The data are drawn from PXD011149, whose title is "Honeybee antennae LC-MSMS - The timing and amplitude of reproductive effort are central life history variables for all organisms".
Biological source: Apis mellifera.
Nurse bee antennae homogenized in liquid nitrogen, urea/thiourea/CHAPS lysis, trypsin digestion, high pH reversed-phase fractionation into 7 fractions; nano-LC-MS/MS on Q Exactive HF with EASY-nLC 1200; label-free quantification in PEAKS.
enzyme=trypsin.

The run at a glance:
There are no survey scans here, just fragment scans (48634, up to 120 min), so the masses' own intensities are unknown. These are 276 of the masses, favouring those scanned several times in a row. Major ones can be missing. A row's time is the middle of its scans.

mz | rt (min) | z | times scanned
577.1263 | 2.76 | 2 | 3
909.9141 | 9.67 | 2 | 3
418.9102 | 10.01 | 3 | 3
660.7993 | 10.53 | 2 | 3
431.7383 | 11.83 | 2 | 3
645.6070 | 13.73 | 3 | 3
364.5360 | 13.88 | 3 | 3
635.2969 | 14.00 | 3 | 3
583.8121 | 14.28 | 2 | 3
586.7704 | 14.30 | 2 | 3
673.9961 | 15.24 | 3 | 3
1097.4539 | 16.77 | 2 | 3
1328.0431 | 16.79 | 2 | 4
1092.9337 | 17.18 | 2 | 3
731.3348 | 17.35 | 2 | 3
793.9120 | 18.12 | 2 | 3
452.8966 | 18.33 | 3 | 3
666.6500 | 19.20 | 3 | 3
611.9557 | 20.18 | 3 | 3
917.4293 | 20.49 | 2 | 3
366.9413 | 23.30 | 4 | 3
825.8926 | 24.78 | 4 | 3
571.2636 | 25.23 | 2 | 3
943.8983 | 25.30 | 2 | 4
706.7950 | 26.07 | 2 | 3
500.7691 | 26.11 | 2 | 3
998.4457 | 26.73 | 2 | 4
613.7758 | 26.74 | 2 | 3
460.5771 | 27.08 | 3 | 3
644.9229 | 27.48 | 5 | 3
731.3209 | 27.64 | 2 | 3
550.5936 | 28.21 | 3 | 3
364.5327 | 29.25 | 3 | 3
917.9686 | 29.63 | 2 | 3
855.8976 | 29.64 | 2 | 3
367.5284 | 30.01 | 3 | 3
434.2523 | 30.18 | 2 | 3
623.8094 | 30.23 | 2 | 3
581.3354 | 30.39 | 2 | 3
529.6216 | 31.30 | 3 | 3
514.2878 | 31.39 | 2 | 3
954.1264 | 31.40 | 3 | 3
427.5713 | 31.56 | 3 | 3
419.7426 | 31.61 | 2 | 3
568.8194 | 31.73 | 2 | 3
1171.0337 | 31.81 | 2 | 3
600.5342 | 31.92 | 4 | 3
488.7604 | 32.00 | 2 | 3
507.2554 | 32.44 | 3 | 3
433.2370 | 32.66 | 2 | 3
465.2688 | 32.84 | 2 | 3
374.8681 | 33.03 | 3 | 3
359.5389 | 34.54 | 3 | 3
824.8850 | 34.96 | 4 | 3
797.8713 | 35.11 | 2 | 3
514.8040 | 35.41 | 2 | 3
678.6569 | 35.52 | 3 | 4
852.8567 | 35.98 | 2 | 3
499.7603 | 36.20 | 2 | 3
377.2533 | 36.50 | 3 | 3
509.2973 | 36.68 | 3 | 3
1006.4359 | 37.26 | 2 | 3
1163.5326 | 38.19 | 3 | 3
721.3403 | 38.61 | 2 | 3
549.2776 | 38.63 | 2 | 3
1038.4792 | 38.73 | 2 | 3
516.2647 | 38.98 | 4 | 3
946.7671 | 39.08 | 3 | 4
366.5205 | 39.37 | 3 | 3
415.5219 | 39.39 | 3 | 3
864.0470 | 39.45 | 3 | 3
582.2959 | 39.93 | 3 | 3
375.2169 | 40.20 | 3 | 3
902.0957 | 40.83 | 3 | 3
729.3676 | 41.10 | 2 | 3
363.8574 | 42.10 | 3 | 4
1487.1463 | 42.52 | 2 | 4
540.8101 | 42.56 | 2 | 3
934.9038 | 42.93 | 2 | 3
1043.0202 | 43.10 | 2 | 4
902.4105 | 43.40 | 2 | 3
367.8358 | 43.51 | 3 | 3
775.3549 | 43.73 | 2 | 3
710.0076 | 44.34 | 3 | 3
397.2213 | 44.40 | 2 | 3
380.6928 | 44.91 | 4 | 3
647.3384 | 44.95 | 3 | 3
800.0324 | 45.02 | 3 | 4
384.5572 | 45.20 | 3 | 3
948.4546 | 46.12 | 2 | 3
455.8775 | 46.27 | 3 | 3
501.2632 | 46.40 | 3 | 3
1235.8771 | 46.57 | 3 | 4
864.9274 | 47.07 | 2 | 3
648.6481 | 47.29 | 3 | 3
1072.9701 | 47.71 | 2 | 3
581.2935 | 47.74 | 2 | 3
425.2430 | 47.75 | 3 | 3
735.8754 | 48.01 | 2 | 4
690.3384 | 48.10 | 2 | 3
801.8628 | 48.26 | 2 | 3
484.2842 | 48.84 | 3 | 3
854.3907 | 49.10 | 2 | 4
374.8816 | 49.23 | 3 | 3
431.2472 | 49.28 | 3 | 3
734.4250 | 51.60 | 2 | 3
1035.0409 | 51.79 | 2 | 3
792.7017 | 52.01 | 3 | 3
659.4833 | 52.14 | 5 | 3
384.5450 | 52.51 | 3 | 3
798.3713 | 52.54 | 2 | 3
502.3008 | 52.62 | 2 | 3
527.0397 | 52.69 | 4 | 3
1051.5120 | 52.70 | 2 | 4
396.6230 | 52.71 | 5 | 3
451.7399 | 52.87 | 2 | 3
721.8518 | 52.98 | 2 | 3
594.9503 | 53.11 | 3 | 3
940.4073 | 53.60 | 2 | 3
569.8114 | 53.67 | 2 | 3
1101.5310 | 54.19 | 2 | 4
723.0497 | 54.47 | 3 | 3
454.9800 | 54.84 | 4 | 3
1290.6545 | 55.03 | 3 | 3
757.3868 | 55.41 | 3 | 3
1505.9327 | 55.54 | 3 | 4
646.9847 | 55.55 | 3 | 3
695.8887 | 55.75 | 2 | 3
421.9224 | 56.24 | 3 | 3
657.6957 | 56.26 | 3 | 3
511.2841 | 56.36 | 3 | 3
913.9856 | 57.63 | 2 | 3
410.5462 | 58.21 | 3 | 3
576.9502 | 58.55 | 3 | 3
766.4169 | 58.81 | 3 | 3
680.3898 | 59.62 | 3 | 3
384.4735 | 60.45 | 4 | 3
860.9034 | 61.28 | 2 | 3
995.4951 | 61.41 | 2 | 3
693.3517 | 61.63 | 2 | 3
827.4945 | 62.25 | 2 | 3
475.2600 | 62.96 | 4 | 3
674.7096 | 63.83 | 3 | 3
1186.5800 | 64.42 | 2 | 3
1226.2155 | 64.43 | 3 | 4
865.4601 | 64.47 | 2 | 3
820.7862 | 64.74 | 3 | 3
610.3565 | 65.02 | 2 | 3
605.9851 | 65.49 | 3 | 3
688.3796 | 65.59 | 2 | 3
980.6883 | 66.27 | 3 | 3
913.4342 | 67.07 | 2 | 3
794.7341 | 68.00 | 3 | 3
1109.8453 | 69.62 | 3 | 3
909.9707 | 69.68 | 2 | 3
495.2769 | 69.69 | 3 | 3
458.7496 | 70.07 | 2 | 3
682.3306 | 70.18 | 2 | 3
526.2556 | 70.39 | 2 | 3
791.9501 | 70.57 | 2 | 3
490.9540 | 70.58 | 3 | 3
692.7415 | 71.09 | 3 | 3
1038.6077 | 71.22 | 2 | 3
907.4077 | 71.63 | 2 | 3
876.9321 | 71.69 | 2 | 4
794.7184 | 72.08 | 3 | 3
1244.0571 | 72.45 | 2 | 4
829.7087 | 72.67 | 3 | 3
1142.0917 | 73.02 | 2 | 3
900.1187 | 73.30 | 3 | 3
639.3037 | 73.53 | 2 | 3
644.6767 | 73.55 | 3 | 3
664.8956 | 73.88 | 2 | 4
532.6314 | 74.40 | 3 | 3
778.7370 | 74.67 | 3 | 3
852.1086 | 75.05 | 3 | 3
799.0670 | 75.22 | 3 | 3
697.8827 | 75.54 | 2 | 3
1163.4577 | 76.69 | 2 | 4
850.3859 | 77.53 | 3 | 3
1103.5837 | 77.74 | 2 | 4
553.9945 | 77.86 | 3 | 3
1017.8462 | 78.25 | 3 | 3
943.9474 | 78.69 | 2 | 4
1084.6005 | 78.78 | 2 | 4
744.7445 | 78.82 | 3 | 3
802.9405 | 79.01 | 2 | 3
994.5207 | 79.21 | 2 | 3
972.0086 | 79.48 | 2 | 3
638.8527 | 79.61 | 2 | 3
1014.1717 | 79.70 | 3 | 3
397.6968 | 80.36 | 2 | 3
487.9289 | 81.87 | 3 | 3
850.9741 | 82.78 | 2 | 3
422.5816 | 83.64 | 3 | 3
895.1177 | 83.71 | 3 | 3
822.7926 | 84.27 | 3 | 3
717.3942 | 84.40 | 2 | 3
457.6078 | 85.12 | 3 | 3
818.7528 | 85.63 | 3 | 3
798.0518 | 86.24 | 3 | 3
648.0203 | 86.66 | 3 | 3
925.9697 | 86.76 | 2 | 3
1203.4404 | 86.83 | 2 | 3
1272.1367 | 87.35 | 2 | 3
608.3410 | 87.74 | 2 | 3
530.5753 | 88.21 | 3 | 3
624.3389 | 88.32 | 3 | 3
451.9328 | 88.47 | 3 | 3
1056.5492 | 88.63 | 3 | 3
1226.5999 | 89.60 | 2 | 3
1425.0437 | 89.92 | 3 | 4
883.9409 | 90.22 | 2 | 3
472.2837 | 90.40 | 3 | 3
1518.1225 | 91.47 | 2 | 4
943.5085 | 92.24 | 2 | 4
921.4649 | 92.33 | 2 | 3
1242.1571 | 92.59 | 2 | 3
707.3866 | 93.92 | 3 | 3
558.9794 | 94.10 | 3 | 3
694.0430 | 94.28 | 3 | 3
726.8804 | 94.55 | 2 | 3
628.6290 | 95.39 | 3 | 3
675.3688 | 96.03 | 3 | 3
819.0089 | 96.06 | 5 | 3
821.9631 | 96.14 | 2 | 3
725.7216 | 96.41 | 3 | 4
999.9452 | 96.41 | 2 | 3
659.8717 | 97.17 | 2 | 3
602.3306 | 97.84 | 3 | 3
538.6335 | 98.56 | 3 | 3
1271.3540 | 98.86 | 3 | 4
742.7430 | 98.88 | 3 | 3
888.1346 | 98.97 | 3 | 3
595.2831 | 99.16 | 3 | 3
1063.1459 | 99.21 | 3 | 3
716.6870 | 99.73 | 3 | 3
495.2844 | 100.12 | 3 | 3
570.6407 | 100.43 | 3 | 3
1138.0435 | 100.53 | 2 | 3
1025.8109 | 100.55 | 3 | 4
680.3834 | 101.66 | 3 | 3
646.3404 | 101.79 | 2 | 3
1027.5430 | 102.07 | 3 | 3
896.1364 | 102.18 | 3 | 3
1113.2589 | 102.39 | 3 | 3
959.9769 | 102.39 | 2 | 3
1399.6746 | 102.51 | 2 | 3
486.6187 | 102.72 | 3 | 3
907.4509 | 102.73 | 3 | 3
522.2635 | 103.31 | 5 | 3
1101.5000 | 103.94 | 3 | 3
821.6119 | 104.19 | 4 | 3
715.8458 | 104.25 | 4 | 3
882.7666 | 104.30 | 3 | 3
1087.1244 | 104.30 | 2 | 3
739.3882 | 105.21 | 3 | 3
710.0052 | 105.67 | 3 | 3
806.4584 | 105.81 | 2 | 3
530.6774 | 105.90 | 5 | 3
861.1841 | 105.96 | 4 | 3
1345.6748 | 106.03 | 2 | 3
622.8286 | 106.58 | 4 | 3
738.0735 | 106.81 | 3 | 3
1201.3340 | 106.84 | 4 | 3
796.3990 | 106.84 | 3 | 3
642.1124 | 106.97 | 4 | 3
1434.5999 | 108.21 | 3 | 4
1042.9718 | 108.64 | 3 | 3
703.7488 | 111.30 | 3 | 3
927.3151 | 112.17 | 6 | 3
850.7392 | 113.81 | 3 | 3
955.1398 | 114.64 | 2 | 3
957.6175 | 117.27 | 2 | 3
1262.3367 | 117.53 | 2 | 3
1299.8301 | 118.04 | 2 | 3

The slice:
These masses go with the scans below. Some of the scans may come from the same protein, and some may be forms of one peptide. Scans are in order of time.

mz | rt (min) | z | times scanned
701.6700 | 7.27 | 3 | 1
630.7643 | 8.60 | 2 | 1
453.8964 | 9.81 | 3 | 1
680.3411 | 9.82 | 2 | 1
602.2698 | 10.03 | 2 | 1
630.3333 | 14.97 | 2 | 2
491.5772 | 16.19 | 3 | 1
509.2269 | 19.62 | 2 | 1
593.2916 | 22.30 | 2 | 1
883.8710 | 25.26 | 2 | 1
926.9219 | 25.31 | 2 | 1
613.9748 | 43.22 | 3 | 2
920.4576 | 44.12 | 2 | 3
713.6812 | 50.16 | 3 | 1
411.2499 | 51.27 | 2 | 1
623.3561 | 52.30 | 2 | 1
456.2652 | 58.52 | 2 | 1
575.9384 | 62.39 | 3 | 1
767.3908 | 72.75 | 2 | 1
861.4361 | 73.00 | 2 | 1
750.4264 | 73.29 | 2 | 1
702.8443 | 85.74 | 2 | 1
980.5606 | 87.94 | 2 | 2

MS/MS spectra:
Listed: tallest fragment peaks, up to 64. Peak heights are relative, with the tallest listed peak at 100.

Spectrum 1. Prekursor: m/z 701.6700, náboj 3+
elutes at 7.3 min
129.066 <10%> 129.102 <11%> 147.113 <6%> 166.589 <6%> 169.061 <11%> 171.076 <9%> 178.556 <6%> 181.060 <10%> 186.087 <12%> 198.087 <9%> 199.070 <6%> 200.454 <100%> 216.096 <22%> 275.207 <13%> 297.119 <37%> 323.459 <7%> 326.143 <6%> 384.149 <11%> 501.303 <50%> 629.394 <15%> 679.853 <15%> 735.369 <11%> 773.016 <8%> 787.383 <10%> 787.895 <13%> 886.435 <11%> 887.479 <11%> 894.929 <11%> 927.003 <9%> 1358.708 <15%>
Best hit: EGQSQSQSQQQEEKPEKK (fairly confident)
From: Heat shock protein cognate 5 (408605, A0A7M6ULL9)
Explained peaks:
129.102	y1-H2O
147.113	y1
169.061	b2-H2O
186.087	internal GQ
198.087	internal QS-H2O
216.096	internal QS
275.207	y2
297.119	b3-H2O
384.149	b4-H2O
501.303	y4
629.394	y5
679.853	y11++
735.369	y12-NH3++
787.383	y13++
886.435	y15-NH3++
887.479	y7
894.929	y15++
1358.708	y11

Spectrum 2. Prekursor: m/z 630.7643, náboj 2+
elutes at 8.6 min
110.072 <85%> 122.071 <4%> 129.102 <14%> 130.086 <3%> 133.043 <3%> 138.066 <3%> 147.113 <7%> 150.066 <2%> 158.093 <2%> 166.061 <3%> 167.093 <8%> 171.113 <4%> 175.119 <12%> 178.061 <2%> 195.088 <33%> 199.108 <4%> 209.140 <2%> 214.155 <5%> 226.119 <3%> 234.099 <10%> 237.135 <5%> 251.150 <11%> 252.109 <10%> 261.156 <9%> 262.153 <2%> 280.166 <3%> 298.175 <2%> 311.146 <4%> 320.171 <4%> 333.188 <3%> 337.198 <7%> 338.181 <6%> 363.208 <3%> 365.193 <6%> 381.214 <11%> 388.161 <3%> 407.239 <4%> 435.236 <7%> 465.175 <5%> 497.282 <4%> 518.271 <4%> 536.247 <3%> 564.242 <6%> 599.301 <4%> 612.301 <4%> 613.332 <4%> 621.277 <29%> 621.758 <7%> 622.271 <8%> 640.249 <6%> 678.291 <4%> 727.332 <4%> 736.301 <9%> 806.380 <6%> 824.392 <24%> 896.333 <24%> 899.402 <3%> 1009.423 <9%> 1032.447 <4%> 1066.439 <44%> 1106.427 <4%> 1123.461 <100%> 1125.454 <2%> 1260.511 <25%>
Best hit: HGGIC(cam)DC(cam)QASR (confident)
From: Mitochondrial-processing peptidase subunit alpha (LOC552175, A0A7M7L5B1)
Explained peaks:
110.072	imm H
133.043	imm C(cam)
158.093	y1-NH3
167.093	a2
171.113	internal GI
175.119	y1
195.088	b2
234.099	b3-H2O
252.109	b3
262.153	y2
311.146	y5++
333.188	y3
337.198	a4
365.193	b4
621.277	y5
621.758	precursor-H2O++
640.249	b6
736.301	y6
896.333	y7
1009.423	y8
1066.439	y9
1106.427	y10-NH3
1123.461	y10

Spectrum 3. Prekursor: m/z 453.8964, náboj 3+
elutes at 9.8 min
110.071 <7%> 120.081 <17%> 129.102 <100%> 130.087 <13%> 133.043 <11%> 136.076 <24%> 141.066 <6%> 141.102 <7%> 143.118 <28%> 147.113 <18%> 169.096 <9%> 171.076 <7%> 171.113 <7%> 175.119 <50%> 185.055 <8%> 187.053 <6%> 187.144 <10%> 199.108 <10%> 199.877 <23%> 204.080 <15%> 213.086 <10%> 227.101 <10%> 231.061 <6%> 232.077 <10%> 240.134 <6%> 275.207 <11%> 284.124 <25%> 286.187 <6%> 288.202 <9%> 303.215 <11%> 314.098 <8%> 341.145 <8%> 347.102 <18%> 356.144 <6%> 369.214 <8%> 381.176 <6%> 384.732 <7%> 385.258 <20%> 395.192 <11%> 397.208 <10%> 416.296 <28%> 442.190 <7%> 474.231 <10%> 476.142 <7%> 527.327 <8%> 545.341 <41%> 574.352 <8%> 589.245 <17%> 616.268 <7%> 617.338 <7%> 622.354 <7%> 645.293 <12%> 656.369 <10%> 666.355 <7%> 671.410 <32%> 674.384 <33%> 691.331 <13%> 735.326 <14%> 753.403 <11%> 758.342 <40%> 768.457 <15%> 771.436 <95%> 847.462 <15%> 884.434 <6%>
Best hit: KDDTEPEEIKR (confident)
From: Heat shock protein cognate 5 (408605, A0A7M6ULL9)
Explained peaks:
171.076	b3-H2O++
175.119	y1
227.101	b2-NH3
286.187	y2-NH3
303.215	y2
341.145	b3-H2O
356.144	internal EPE
416.296	y3
442.190	b4-H2O
527.327	y4-H2O
545.341	y4
589.245	b5
656.369	y5-H2O
674.384	y5
771.436	y6
Probable second peptide in the scan: C(cam)ADENPPDALKK/3 at m/z 453.22, with y1 147.113, b2 232.077, y2 275.207, b3 347.102, b4 476.142, y5 574.352, y6 671.410, y7 768.457

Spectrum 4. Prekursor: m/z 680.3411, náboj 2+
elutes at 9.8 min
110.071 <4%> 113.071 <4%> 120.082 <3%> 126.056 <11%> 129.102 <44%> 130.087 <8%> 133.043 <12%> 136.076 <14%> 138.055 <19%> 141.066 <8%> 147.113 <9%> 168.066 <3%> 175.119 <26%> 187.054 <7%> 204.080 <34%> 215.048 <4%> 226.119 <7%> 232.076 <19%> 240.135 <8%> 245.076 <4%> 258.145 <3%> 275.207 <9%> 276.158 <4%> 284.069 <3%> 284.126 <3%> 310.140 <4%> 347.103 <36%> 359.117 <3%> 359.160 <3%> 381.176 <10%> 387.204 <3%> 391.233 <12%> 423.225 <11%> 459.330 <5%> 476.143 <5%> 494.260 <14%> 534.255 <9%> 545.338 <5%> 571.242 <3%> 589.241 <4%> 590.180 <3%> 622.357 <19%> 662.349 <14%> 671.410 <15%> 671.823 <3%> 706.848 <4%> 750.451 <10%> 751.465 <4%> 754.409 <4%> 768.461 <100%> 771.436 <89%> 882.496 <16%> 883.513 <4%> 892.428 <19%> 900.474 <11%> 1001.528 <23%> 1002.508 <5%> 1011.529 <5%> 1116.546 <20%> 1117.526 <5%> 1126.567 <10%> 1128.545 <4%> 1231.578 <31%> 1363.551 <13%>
The same neutral mass as scan 3, at another charge and at about the same time. Recurring here: that scan's b5, y1, y4 and y6.
Best hit: KDDTEPEEIKR (confident)
From: Heat shock protein cognate 5 (408605, A0A7M6ULL9)
Explained peaks:
175.119	y1
226.119	b2-H2O
359.160	b3
545.338	y4
571.242	b5-H2O
589.241	b5
671.823	precursor-NH3++
754.409	y6-NH3
771.436	y6
900.474	y7
1001.528	y8
1116.546	y9
1231.578	y10
Probable second peptide in the scan: C(cam)ADENPPDALKK/2 at m/z 679.33, with y1 147.113, b2 232.076, y2 275.207, b3 347.103, y4 459.330, b4 476.143, y6 671.410, y7 768.461, y10 1126.567

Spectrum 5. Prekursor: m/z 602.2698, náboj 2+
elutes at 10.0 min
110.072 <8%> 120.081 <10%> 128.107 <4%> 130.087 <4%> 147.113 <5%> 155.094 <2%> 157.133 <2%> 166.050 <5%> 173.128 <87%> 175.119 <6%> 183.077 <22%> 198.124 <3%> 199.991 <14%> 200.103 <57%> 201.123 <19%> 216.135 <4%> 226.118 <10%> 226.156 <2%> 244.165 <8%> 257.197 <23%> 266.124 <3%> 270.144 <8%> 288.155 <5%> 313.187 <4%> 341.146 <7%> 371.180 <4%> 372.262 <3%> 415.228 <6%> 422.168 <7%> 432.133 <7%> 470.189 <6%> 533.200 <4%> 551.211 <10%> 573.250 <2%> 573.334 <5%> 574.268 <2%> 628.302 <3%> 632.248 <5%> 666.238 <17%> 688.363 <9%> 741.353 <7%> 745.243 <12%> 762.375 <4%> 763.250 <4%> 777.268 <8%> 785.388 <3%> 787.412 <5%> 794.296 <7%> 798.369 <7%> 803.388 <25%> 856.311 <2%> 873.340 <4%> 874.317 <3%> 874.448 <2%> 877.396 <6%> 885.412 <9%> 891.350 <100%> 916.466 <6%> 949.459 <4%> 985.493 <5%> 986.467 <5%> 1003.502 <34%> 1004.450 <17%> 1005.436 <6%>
Best hit: AQLPQDEC(cam)DK (confident)
From: Heat shock protein cognate 5 (408605, A0A7M6ULL9)
Explained peaks:
130.087	y1-NH3
147.113	y1
183.077	b2-NH3
200.103	b2
313.187	b3
341.146	internal PQD
422.168	y3
470.189	internal PQDE
533.200	y4-H2O
551.211	y4
666.238	y5
745.243	internal PQDEC(cam)D
777.268	y6-NH3
794.296	y6
873.340	y7-H2O
874.317	y7-NH3
891.350	y7

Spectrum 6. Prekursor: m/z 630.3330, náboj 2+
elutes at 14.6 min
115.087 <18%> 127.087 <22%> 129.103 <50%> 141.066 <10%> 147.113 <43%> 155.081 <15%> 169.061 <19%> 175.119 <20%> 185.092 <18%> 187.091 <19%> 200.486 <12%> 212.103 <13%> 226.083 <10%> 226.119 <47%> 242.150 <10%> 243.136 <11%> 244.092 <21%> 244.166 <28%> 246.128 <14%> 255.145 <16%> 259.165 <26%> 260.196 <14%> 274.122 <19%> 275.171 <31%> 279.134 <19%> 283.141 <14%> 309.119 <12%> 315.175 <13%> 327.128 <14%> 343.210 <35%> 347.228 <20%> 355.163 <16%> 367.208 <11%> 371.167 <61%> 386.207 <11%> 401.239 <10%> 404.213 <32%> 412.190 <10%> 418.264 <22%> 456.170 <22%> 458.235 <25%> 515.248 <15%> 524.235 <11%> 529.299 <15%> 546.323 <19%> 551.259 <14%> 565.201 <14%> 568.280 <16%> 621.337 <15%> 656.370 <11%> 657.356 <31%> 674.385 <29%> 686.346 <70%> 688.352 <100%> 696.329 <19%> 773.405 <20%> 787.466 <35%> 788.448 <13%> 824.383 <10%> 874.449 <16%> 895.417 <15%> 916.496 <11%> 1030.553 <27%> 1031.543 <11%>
Best hit: QTNELQQASLK (confident)
From: Heat shock protein cognate 5 (408605, A0A7M6ULL9)
Explained peaks:
129.103	y1-H2O
147.113	y1
212.103	b2-H2O
260.196	y2
327.128	b3-NH3
347.228	y3
401.239	y4-NH3
418.264	y4
456.170	b4-NH3
529.299	y5-NH3
546.323	y5
568.280	b5-H2O
621.337	precursor-H2O++
656.370	y6-H2O
657.356	y6-NH3
674.385	y6
696.329	b6-H2O
787.466	y7
824.383	b7-H2O
895.417	b8-H2O
916.496	y8
1030.553	y9

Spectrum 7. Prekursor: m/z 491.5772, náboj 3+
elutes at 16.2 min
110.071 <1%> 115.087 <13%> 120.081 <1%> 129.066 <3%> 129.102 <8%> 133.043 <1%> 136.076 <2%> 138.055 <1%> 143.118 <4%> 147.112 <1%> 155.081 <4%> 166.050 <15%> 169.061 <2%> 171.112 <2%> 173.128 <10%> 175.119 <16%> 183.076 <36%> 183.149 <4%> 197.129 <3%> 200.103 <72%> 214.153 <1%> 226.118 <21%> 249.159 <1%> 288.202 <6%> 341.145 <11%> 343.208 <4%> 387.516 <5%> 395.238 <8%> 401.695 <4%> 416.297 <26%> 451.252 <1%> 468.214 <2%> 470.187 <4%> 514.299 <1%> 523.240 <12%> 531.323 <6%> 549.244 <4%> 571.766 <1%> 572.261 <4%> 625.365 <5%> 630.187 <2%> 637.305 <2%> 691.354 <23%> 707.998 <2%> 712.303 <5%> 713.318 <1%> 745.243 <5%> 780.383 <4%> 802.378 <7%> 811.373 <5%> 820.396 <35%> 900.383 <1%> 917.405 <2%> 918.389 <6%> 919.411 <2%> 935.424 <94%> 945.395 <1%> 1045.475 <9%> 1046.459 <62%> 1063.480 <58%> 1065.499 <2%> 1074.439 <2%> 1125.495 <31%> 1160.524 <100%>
Relative to scan 5, this peptide measures about 269.18 Da heavier. The peaks in common include that scan's b2. Moved by the same mass: scan 5's y1 to 416.297 (y3 here), y3 to 691.354 (y5 here), y4 to 820.396 (y6 here), y5 to 935.424 (y7 here), y6 to 1063.480 (y8 here).
Best hit: AQLPQDEC(cam)DKLR (confident)
From: Heat shock protein cognate 5 (408605, A0A7M6ULL9)
Explained peaks:
133.043	imm C(cam)
175.119	y1
183.076	b2-NH3
200.103	b2
226.118	internal PQ
288.202	y2
341.145	internal PQD
387.516	y9+++
401.695	y6-H2O++
416.297	y3
468.214	y7++
470.187	internal PQDE
514.299	y4-NH3
523.240	y8-H2O++
531.323	y4
571.766	y9-H2O++
572.261	y9-NH3++
637.305	y10++
691.354	y5
745.243	internal PQDEC(cam)D
802.378	y6-H2O
820.396	y6
917.405	y7-H2O
918.389	y7-NH3
935.424	y7
1045.475	y8-H2O
1046.459	y8-NH3
1063.480	y8
1160.524	y9

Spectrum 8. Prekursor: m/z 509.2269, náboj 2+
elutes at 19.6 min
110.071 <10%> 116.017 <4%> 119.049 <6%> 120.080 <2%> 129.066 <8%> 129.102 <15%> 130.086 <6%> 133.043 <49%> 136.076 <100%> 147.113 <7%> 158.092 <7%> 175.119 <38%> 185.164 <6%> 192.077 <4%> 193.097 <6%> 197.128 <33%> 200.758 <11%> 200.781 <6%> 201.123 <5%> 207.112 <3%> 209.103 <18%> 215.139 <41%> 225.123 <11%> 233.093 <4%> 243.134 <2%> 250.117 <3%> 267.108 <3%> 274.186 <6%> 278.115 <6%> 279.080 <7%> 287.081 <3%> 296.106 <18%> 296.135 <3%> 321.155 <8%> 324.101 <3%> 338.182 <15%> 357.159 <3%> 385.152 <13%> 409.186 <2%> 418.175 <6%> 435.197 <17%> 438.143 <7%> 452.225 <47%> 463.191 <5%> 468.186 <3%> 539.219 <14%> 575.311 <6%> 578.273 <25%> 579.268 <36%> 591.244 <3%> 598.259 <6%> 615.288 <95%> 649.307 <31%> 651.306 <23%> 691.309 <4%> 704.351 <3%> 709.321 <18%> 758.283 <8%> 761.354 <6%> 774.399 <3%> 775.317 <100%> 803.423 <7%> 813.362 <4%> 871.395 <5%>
Best hit: ELC(cam)YNYR (confident)
From: proteasome endopeptidase complex (LOC409831, A0A7M7MRT2)
Explained peaks:
133.043	imm C(cam)
136.076	imm Y
158.092	y1-NH3
175.119	y1
215.139	a2
225.123	b2-H2O
243.134	b2
250.117	internal YN-CO
278.115	internal YN
296.106	internal C(cam)Y-CO
321.155	y2-NH3
324.101	internal C(cam)Y
338.182	y2
385.152	b3-H2O
435.197	y3-NH3
438.143	internal C(cam)YN
452.225	y3
598.259	y4-NH3
615.288	y4
775.317	y5

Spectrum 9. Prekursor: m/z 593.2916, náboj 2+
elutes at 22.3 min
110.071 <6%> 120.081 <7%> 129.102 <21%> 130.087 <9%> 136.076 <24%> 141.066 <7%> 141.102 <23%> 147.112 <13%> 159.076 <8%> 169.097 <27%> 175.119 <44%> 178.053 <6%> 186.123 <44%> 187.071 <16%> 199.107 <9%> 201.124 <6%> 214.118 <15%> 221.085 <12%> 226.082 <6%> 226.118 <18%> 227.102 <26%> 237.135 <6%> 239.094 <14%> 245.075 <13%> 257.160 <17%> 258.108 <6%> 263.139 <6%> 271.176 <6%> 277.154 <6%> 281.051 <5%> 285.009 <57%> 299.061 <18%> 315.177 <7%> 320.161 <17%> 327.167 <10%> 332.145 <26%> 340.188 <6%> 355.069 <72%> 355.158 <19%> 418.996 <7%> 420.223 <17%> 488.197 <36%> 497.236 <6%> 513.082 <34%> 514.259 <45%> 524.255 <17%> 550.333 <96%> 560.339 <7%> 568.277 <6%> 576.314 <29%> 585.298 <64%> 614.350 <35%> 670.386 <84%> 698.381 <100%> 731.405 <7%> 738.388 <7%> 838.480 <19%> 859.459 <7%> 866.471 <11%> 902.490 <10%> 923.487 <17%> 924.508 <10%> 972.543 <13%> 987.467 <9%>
Best hit: RLEDAIPAGED (confident)
From: Trafficking protein particle complex subunit (412710, A0A7M7R940)
Explained peaks:
226.118	internal PAG
245.075	y2-H2O
258.108	internal AGE
355.158	internal PAGE
488.197	y5
497.236	b4-NH3
514.259	b4
568.277	b5-NH3
585.298	b5
670.386	a6
698.381	b6
838.480	a8
866.471	b8
923.487	b9

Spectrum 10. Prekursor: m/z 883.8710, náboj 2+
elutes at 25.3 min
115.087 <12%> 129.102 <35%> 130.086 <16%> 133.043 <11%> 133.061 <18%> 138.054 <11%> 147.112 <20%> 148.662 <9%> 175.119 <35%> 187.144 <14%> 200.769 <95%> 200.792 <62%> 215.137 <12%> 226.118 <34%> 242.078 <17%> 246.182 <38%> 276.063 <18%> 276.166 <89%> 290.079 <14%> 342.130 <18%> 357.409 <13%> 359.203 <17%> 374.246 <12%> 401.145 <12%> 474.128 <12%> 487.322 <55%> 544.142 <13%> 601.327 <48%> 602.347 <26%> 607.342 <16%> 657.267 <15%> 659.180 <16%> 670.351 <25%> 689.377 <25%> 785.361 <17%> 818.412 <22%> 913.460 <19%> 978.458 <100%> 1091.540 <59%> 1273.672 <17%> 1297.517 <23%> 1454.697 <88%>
Best hit: DC(cam)GNNDIC(cam)ESDLQVK (confident)
From: Integrin alpha-PS1 isoform X1 (LOC552742, A0A7M7RDN6)
Explained peaks:
129.102	y1-H2O
130.086	y1-NH3
133.043	imm C(cam)
147.112	y1
246.182	y2
276.063	b2
374.246	y3
487.322	y4
544.142	b5-NH3
602.347	y5
659.180	b6-NH3
689.377	y6
818.412	y7
978.458	y8
1091.540	y9

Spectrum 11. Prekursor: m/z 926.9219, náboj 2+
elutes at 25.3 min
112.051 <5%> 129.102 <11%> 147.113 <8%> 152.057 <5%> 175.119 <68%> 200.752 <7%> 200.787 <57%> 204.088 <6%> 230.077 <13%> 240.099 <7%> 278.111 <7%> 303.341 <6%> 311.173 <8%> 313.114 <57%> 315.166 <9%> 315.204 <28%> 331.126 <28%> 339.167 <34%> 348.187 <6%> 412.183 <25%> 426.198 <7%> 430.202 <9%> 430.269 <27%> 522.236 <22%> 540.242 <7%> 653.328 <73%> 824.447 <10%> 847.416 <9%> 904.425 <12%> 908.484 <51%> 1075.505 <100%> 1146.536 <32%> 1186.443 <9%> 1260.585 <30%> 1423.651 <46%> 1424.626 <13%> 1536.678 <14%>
Best hit: DNTVYNAPMQDSSPVSK (confident)
From: Integrin alpha-PS1 isoform X1 (LOC552742, A0A7M7RDN6)
Explained peaks:
129.102	y1-H2O
147.113	y1
230.077	b2
278.111	internal YN
313.114	b3-H2O
315.166	internal NTV
315.204	y3-H2O
331.126	b3
412.183	b4-H2O
430.269	y4
847.416	y8
1075.505	y10
1146.536	y11
1260.585	y12
1423.651	y13

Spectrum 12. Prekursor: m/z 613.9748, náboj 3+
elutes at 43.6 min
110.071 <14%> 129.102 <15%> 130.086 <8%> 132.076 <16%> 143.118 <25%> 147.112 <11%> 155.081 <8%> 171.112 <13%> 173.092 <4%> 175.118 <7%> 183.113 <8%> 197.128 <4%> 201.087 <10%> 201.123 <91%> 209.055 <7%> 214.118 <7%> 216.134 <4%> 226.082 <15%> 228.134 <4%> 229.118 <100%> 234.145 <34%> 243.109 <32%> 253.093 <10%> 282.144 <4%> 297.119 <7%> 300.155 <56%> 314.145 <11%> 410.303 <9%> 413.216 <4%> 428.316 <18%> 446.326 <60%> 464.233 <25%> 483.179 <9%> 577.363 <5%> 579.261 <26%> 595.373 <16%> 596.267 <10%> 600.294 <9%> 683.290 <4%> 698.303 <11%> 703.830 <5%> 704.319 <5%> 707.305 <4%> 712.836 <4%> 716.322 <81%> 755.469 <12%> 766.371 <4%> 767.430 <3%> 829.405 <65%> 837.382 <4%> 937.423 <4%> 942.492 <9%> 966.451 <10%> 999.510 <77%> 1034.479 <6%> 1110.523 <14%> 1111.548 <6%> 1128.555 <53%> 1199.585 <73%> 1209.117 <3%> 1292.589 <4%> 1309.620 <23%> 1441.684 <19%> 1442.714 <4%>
Best hit: VEAVNQAEGIIHDTESK (confident)
From: Heat shock protein cognate 5 (408605, A0A7M6ULL9)
Explained peaks:
110.071	imm H
129.102	y1-H2O
130.086	y1-NH3
143.118	internal AV-CO
147.112	y1
171.112	internal AV
173.092	y3-H2O++
201.087	internal EA
201.123	a2
214.118	internal VN
216.134	y2-H2O
229.118	b2
234.145	y2
243.109	internal NQ
253.093	internal HD
282.144	b3-H2O
300.155	b3
314.145	internal NQA
413.216	internal AVNQ
464.233	y4
483.179	internal HDTE
579.261	y5
600.294	y11++
698.303	y6-H2O
712.836	y13-NH3++
716.322	y6
829.405	y7
942.492	y8
999.510	y9
1110.523	y10-H2O
1128.555	y10
1199.585	y11
1309.620	y12-H2O
1441.684	y13

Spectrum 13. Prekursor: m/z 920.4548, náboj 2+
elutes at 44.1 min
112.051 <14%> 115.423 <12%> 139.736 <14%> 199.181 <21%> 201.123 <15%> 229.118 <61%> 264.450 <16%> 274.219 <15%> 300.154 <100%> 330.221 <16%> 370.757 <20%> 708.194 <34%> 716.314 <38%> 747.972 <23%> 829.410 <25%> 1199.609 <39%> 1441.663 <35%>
Same neutral mass as scan 12, in a different charge state. Recurring here: that scan's b2, b3, y6, y7, y11 and y13.
Best hit: VEAVNQAEGIIHDTESK (fairly confident)
From: Heat shock protein cognate 5 (408605, A0A7M6ULL9)
Explained peaks:
201.123	a2
229.118	b2
300.154	b3
716.314	y6
829.410	y7
1199.609	y11
1441.663	y13

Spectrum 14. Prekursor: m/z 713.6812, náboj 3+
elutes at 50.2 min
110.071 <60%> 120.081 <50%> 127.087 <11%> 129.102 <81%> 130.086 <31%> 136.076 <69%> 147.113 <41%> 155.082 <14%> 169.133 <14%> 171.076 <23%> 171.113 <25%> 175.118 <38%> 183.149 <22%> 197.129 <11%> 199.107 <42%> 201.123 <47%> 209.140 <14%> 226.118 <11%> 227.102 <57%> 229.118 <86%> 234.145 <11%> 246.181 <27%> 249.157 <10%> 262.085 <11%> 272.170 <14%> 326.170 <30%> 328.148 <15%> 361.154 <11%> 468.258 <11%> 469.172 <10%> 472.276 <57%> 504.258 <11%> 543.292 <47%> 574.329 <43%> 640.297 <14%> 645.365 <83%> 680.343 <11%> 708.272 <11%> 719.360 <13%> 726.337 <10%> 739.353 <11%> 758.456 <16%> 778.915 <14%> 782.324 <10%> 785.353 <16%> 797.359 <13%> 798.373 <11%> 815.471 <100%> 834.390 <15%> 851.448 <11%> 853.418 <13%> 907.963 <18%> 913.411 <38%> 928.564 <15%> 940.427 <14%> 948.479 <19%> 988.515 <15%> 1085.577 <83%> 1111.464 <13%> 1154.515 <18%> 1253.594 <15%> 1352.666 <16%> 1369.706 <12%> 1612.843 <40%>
Best hit: none found

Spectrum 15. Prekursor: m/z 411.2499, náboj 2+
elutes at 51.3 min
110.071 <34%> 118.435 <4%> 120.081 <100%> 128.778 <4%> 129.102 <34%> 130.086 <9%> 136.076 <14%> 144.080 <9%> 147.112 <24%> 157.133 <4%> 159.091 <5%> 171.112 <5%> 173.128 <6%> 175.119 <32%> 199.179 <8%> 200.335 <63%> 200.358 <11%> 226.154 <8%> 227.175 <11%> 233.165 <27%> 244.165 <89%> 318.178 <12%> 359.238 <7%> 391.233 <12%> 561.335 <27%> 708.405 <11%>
Best hit: IFGIFPK (confident)
From: Cleft lip and palate transmembrane protein 1 homolog (LOC727027, A0A7M7G0C7)
Explained peaks:
120.081	imm F
129.102	y1-H2O
130.086	y1-NH3
147.112	y1
171.112	internal GI
226.154	y2-H2O
233.165	a2
244.165	y2
318.178	b3
391.233	y3
561.335	y5
708.405	y6

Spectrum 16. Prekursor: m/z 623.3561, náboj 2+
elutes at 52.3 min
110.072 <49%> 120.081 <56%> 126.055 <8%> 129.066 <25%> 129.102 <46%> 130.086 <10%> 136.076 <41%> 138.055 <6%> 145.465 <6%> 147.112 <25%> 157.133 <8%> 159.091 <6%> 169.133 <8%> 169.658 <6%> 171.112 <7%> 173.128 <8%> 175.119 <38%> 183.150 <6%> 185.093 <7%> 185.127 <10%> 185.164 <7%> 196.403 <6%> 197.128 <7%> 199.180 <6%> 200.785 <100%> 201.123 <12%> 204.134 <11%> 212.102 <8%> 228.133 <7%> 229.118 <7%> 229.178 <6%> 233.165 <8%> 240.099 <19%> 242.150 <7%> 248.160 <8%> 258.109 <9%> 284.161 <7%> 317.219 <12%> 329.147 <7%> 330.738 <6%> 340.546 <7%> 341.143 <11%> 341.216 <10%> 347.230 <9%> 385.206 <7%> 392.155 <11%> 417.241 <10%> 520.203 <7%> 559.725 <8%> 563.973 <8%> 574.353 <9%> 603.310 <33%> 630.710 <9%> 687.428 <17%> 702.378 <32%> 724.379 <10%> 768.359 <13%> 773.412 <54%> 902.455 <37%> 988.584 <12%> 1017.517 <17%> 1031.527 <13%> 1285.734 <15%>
Best hit: EQTSILNLVTK (fairly confident)
From: Interleukin enhancer-binding factor 2 homolog isoform X1 (552452, A0A7M7GNT1)
Explained peaks:
129.102	y1-H2O
130.086	y1-NH3
147.112	y1
240.099	b2-H2O
248.160	y2
258.109	b2
341.143	b3-H2O
347.230	y3
574.353	y5
687.428	y6
988.584	y9
Probable second peptide in the scan: LTQEAVADLER/2 at m/z 622.83, with y1 175.119, y3 417.241, y5 603.310, y6 702.378, y7 773.412, y8 902.455

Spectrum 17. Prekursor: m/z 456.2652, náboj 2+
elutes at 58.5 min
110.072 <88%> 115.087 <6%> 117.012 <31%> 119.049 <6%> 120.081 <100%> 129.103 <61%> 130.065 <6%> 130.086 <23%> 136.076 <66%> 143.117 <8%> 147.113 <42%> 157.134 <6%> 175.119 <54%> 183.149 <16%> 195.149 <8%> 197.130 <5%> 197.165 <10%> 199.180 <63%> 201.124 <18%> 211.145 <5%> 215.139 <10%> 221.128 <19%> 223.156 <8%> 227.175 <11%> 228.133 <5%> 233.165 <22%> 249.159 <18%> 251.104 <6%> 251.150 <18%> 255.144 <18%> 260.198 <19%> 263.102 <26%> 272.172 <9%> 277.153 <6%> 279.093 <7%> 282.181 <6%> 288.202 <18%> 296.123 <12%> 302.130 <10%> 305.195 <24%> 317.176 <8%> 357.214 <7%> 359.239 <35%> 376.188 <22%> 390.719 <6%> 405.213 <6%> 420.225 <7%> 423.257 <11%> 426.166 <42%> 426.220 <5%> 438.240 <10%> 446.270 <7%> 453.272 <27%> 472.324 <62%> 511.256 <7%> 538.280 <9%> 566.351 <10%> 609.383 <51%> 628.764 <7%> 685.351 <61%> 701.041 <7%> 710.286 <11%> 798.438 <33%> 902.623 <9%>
Best hit: ILFDYLK (confident)
From: Mitochondrial-processing peptidase subunit alpha (LOC552175, A0A7M7L5B1)
Explained peaks:
120.081	imm F
129.103	y1-H2O
130.086	y1-NH3
136.076	imm Y
147.113	y1
199.180	a2
227.175	b2
260.198	y2
376.188	internal LFD
390.719	y6-H2O++
423.257	y3
426.166	internal FDY
538.280	y4
685.351	y5
798.438	y6

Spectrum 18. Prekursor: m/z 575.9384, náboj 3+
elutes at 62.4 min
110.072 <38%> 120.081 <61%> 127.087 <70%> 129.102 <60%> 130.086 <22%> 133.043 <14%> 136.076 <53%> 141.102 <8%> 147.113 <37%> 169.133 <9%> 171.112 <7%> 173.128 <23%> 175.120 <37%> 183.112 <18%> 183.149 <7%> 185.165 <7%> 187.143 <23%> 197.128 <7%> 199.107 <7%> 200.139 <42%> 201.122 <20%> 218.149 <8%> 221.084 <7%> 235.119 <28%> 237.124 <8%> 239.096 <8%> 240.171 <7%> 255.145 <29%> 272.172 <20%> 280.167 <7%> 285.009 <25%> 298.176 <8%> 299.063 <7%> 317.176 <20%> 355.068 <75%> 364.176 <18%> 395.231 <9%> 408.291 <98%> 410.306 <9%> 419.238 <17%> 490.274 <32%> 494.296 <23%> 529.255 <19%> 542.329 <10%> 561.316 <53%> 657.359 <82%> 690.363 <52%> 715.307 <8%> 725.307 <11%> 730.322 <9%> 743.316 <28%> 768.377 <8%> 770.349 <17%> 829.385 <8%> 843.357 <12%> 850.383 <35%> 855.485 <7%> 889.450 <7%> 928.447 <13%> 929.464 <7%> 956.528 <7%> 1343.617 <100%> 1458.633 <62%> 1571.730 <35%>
Best hit: HPFDYTLC(cam)EAAFPR as its M+2 isotope (confident)
From: Interleukin enhancer-binding factor 2 homolog isoform X1 (552452, A0A7M7GNT1)
Explained peaks:
110.072	imm H
120.081	imm F
133.043	imm C(cam)
136.076	imm Y
175.120	y1
235.119	b2
255.145	y2-NH3
272.172	y2
364.176	b3-H2O
419.238	y3
490.274	y4
561.316	y5
690.363	y6
743.316	b6-H2O
850.383	y7

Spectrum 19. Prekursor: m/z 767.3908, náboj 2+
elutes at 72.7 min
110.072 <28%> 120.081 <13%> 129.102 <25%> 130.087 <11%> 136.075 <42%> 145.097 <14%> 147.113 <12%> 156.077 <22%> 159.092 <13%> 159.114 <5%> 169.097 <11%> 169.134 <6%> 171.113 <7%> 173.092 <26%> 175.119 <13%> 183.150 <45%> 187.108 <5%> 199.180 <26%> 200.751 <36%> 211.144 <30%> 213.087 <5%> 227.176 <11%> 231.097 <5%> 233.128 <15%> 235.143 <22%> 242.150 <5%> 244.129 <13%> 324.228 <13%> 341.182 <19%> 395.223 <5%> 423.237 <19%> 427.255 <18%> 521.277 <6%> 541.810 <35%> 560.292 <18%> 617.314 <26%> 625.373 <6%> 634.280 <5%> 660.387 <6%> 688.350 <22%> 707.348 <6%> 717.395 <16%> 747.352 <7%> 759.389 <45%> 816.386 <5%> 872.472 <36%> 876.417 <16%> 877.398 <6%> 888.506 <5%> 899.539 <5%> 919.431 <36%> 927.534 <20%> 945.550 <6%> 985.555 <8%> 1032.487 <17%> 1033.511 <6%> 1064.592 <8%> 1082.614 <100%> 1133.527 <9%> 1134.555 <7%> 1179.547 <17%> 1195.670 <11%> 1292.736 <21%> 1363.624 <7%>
Best hit: LLQPYPDWSWTK (confident)
From: Major royal jelly protein 7 (Mrjp7, A0A7M6W5F9)
Explained peaks:
129.102	y1-H2O
130.087	y1-NH3
136.075	imm Y
147.113	y1
159.092	imm W
199.180	a2
227.176	b2
521.277	y4
707.348	y5
919.431	y7
1179.547	y9

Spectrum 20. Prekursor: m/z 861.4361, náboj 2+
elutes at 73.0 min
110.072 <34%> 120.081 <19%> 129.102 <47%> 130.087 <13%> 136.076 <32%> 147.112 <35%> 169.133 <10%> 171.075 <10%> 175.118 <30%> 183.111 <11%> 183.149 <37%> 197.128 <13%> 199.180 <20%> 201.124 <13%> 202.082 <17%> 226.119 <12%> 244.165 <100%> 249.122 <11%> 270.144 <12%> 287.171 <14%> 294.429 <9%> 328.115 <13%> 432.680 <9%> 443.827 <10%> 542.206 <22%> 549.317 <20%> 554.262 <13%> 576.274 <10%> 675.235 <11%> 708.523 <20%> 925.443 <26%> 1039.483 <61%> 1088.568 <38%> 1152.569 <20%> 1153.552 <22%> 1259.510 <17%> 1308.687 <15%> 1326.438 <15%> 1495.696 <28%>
Best hit: ILNNDLNFNDINFR (fairly confident)
From: Major royal jelly protein 7 (Mrjp7, A0A7M6W5F9)
Explained peaks:
120.081	imm F
175.118	y1
199.180	a2
549.317	y4
925.443	y7
1039.483	y8
1152.569	y9
1495.696	y12

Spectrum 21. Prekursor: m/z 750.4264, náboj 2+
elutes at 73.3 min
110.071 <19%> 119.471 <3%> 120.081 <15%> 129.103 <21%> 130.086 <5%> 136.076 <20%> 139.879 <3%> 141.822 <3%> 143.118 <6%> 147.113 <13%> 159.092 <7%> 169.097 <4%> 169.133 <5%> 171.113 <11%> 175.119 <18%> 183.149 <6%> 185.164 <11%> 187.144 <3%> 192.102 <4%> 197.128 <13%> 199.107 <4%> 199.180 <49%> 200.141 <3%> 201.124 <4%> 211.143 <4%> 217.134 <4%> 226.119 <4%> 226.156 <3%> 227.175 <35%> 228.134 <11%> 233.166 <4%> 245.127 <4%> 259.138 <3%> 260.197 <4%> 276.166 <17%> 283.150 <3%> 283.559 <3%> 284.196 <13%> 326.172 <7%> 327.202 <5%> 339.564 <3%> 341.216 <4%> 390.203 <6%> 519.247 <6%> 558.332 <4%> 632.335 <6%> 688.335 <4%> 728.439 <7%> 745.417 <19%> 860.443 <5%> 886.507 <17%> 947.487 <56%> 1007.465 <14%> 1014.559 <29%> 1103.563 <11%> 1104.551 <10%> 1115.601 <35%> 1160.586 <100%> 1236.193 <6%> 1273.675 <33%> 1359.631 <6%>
Best hit: ILIGGVSDLLENTR (confident)
From: Major royal jelly protein 7 (Mrjp7, A0A7M6W5F9)
Explained peaks:
143.118	internal IG-CO
171.113	internal IG
175.119	y1
199.180	a2
227.175	b2
228.134	internal IGG
259.138	y2-NH3
276.166	y2
284.196	internal LIG
327.202	internal IGGV
341.216	internal LIGG
390.203	y3
519.247	y4
632.335	y5
745.417	y6
860.443	y7
947.487	y8
1103.563	y10
1160.586	y11
1273.675	y12

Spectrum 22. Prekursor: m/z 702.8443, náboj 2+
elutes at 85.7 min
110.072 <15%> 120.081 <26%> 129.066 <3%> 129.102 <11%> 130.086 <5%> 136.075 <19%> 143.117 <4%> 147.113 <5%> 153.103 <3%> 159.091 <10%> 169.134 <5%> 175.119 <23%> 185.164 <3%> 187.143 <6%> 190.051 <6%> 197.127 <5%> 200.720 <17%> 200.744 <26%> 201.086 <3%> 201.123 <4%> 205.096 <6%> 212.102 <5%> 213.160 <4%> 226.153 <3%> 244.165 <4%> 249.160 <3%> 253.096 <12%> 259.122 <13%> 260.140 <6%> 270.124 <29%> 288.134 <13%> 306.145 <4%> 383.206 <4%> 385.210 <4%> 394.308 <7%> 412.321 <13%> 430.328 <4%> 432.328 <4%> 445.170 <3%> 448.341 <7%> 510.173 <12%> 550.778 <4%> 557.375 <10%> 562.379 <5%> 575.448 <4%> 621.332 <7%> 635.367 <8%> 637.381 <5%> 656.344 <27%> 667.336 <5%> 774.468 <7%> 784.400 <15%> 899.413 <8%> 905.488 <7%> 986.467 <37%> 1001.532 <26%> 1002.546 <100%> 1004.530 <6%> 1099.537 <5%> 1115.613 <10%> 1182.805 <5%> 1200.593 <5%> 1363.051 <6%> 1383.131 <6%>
Best hit: FGTLSDYFDAIR (confident)
From: Alpha-mannosidase (552382, A0A7M7GVQ8)
Explained peaks:
120.081	imm F
136.075	imm Y
175.119	y1
205.096	b2
288.134	b3-H2O
306.145	b3
621.332	y5
784.400	y6
899.413	y7
986.467	y8
1099.537	y9
1200.593	y10

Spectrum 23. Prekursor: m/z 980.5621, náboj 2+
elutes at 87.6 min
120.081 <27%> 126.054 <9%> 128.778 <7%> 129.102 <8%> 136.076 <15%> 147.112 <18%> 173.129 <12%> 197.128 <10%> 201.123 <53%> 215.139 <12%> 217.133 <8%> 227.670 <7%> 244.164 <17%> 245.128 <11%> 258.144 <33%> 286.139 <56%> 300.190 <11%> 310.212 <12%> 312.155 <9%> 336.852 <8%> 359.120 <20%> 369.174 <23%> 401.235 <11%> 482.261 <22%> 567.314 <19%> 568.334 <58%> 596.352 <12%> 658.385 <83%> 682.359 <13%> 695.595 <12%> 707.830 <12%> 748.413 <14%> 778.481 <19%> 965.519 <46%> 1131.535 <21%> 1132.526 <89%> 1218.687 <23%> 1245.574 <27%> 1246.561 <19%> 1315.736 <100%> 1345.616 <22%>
Best hit: SIVTPFPPLTEPIPNLPK (fairly confident)
From: Mitochondrial-processing peptidase subunit alpha (LOC552175, A0A7M7L5B1)
Explained peaks:
120.081	imm F
129.102	y1-H2O
147.112	y1
173.129	a2
201.123	b2
244.164	y2
300.190	b3
401.235	b4
568.334	y5
658.385	y12++
778.481	y7
1218.687	y11
1315.736	y12

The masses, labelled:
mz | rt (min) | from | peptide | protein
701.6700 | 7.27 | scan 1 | EGQSQSQSQQQEEKPEKK | Heat shock protein cognate 5 (A0A7M6ULL9)
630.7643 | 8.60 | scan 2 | HGGIC(cam)DC(cam)QASR | Mitochondrial-processing peptidase subunit alpha (A0A7M7L5B1)
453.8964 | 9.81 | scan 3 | KDDTEPEEIKR | Heat shock protein cognate 5 (A0A7M6ULL9)
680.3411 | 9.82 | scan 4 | KDDTEPEEIKR | Heat shock protein cognate 5 (A0A7M6ULL9)
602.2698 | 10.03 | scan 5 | AQLPQDEC(cam)DK | Heat shock protein cognate 5 (A0A7M6ULL9)
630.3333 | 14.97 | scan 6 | QTNELQQASLK | Heat shock protein cognate 5 (A0A7M6ULL9)
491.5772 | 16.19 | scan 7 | AQLPQDEC(cam)DKLR | Heat shock protein cognate 5 (A0A7M6ULL9)
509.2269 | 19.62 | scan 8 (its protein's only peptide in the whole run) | ELC(cam)YNYR | proteasome endopeptidase complex (A0A7M7MRT2) (rests on one peptide)
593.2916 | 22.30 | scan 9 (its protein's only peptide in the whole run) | RLEDAIPAGED | Trafficking protein particle complex subunit (A0A7M7R940) (rests on one peptide)
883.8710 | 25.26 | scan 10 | DC(cam)GNNDIC(cam)ESDLQVK | Integrin alpha-PS1 isoform X1 (A0A7M7RDN6)
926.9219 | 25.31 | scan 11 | DNTVYNAPMQDSSPVSK | Integrin alpha-PS1 isoform X1 (A0A7M7RDN6)
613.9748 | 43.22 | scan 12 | VEAVNQAEGIIHDTESK | Heat shock protein cognate 5 (A0A7M6ULL9)
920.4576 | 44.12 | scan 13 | VEAVNQAEGIIHDTESK | Heat shock protein cognate 5 (A0A7M6ULL9)
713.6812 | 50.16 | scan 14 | unknown | -
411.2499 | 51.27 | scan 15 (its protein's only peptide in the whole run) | IFGIFPK | Cleft lip and palate transmembrane protein 1 homolog (A0A7M7G0C7) (rests on one peptide)
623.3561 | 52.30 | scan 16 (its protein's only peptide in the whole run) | EQTSILNLVTK | Interleukin enhancer-binding factor 2 homolog isoform X1 (A0A7M7GNT1) (rests on one peptide)
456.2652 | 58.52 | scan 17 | ILFDYLK | Mitochondrial-processing peptidase subunit alpha (A0A7M7L5B1)
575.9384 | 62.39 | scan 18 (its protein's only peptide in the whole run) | HPFDYTLC(cam)EAAFPR as its M+2 isotope | Interleukin enhancer-binding factor 2 homolog isoform X1 (A0A7M7GNT1) (rests on one peptide)
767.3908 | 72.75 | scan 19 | LLQPYPDWSWTK | Mrjp7
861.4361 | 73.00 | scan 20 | ILNNDLNFNDINFR | Mrjp7
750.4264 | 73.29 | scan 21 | ILIGGVSDLLENTR | Mrjp7
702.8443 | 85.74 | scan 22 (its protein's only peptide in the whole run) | FGTLSDYFDAIR | Alpha-mannosidase (A0A7M7GVQ8) (rests on one peptide)
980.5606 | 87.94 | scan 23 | SIVTPFPPLTEPIPNLPK | Mitochondrial-processing peptidase subunit alpha (A0A7M7L5B1)

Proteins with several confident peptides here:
- Scans 1, 3, 4, 5, 6, 7, 12 and 13: 6 peptides of Heat shock protein cognate 5 (408605, A0A7M6ULL9). These scans cover residues 585-601, 607-618, 631-652 and 666-683 of its 687 residues.
- Scans 2, 17 and 23: 3 peptides of Mitochondrial-processing peptidase subunit alpha (LOC552175, A0A7M7L5B1). These scans cover residues 48-65, 147-157 and 248-254 of its 549 residues.
- Scans 10 and 11: 2 peptides of Integrin alpha-PS1 isoform X1 (LOC552742, A0A7M7RDN6). These scans cover residues 235-251 and 640-654 of its 1101 residues.
- Scans 16 and 18: 2 peptides of Interleukin enhancer-binding factor 2 homolog isoform X1 (552452, A0A7M7GNT1). These scans cover residues 37-50 and 77-87 of its 388 residues.
- Scans 19, 20 and 21: 3 peptides of Major royal jelly protein 7 (Mrjp7, A0A7M6W5F9). These scans cover residues 104-115 and 388-415 of its 443 residues.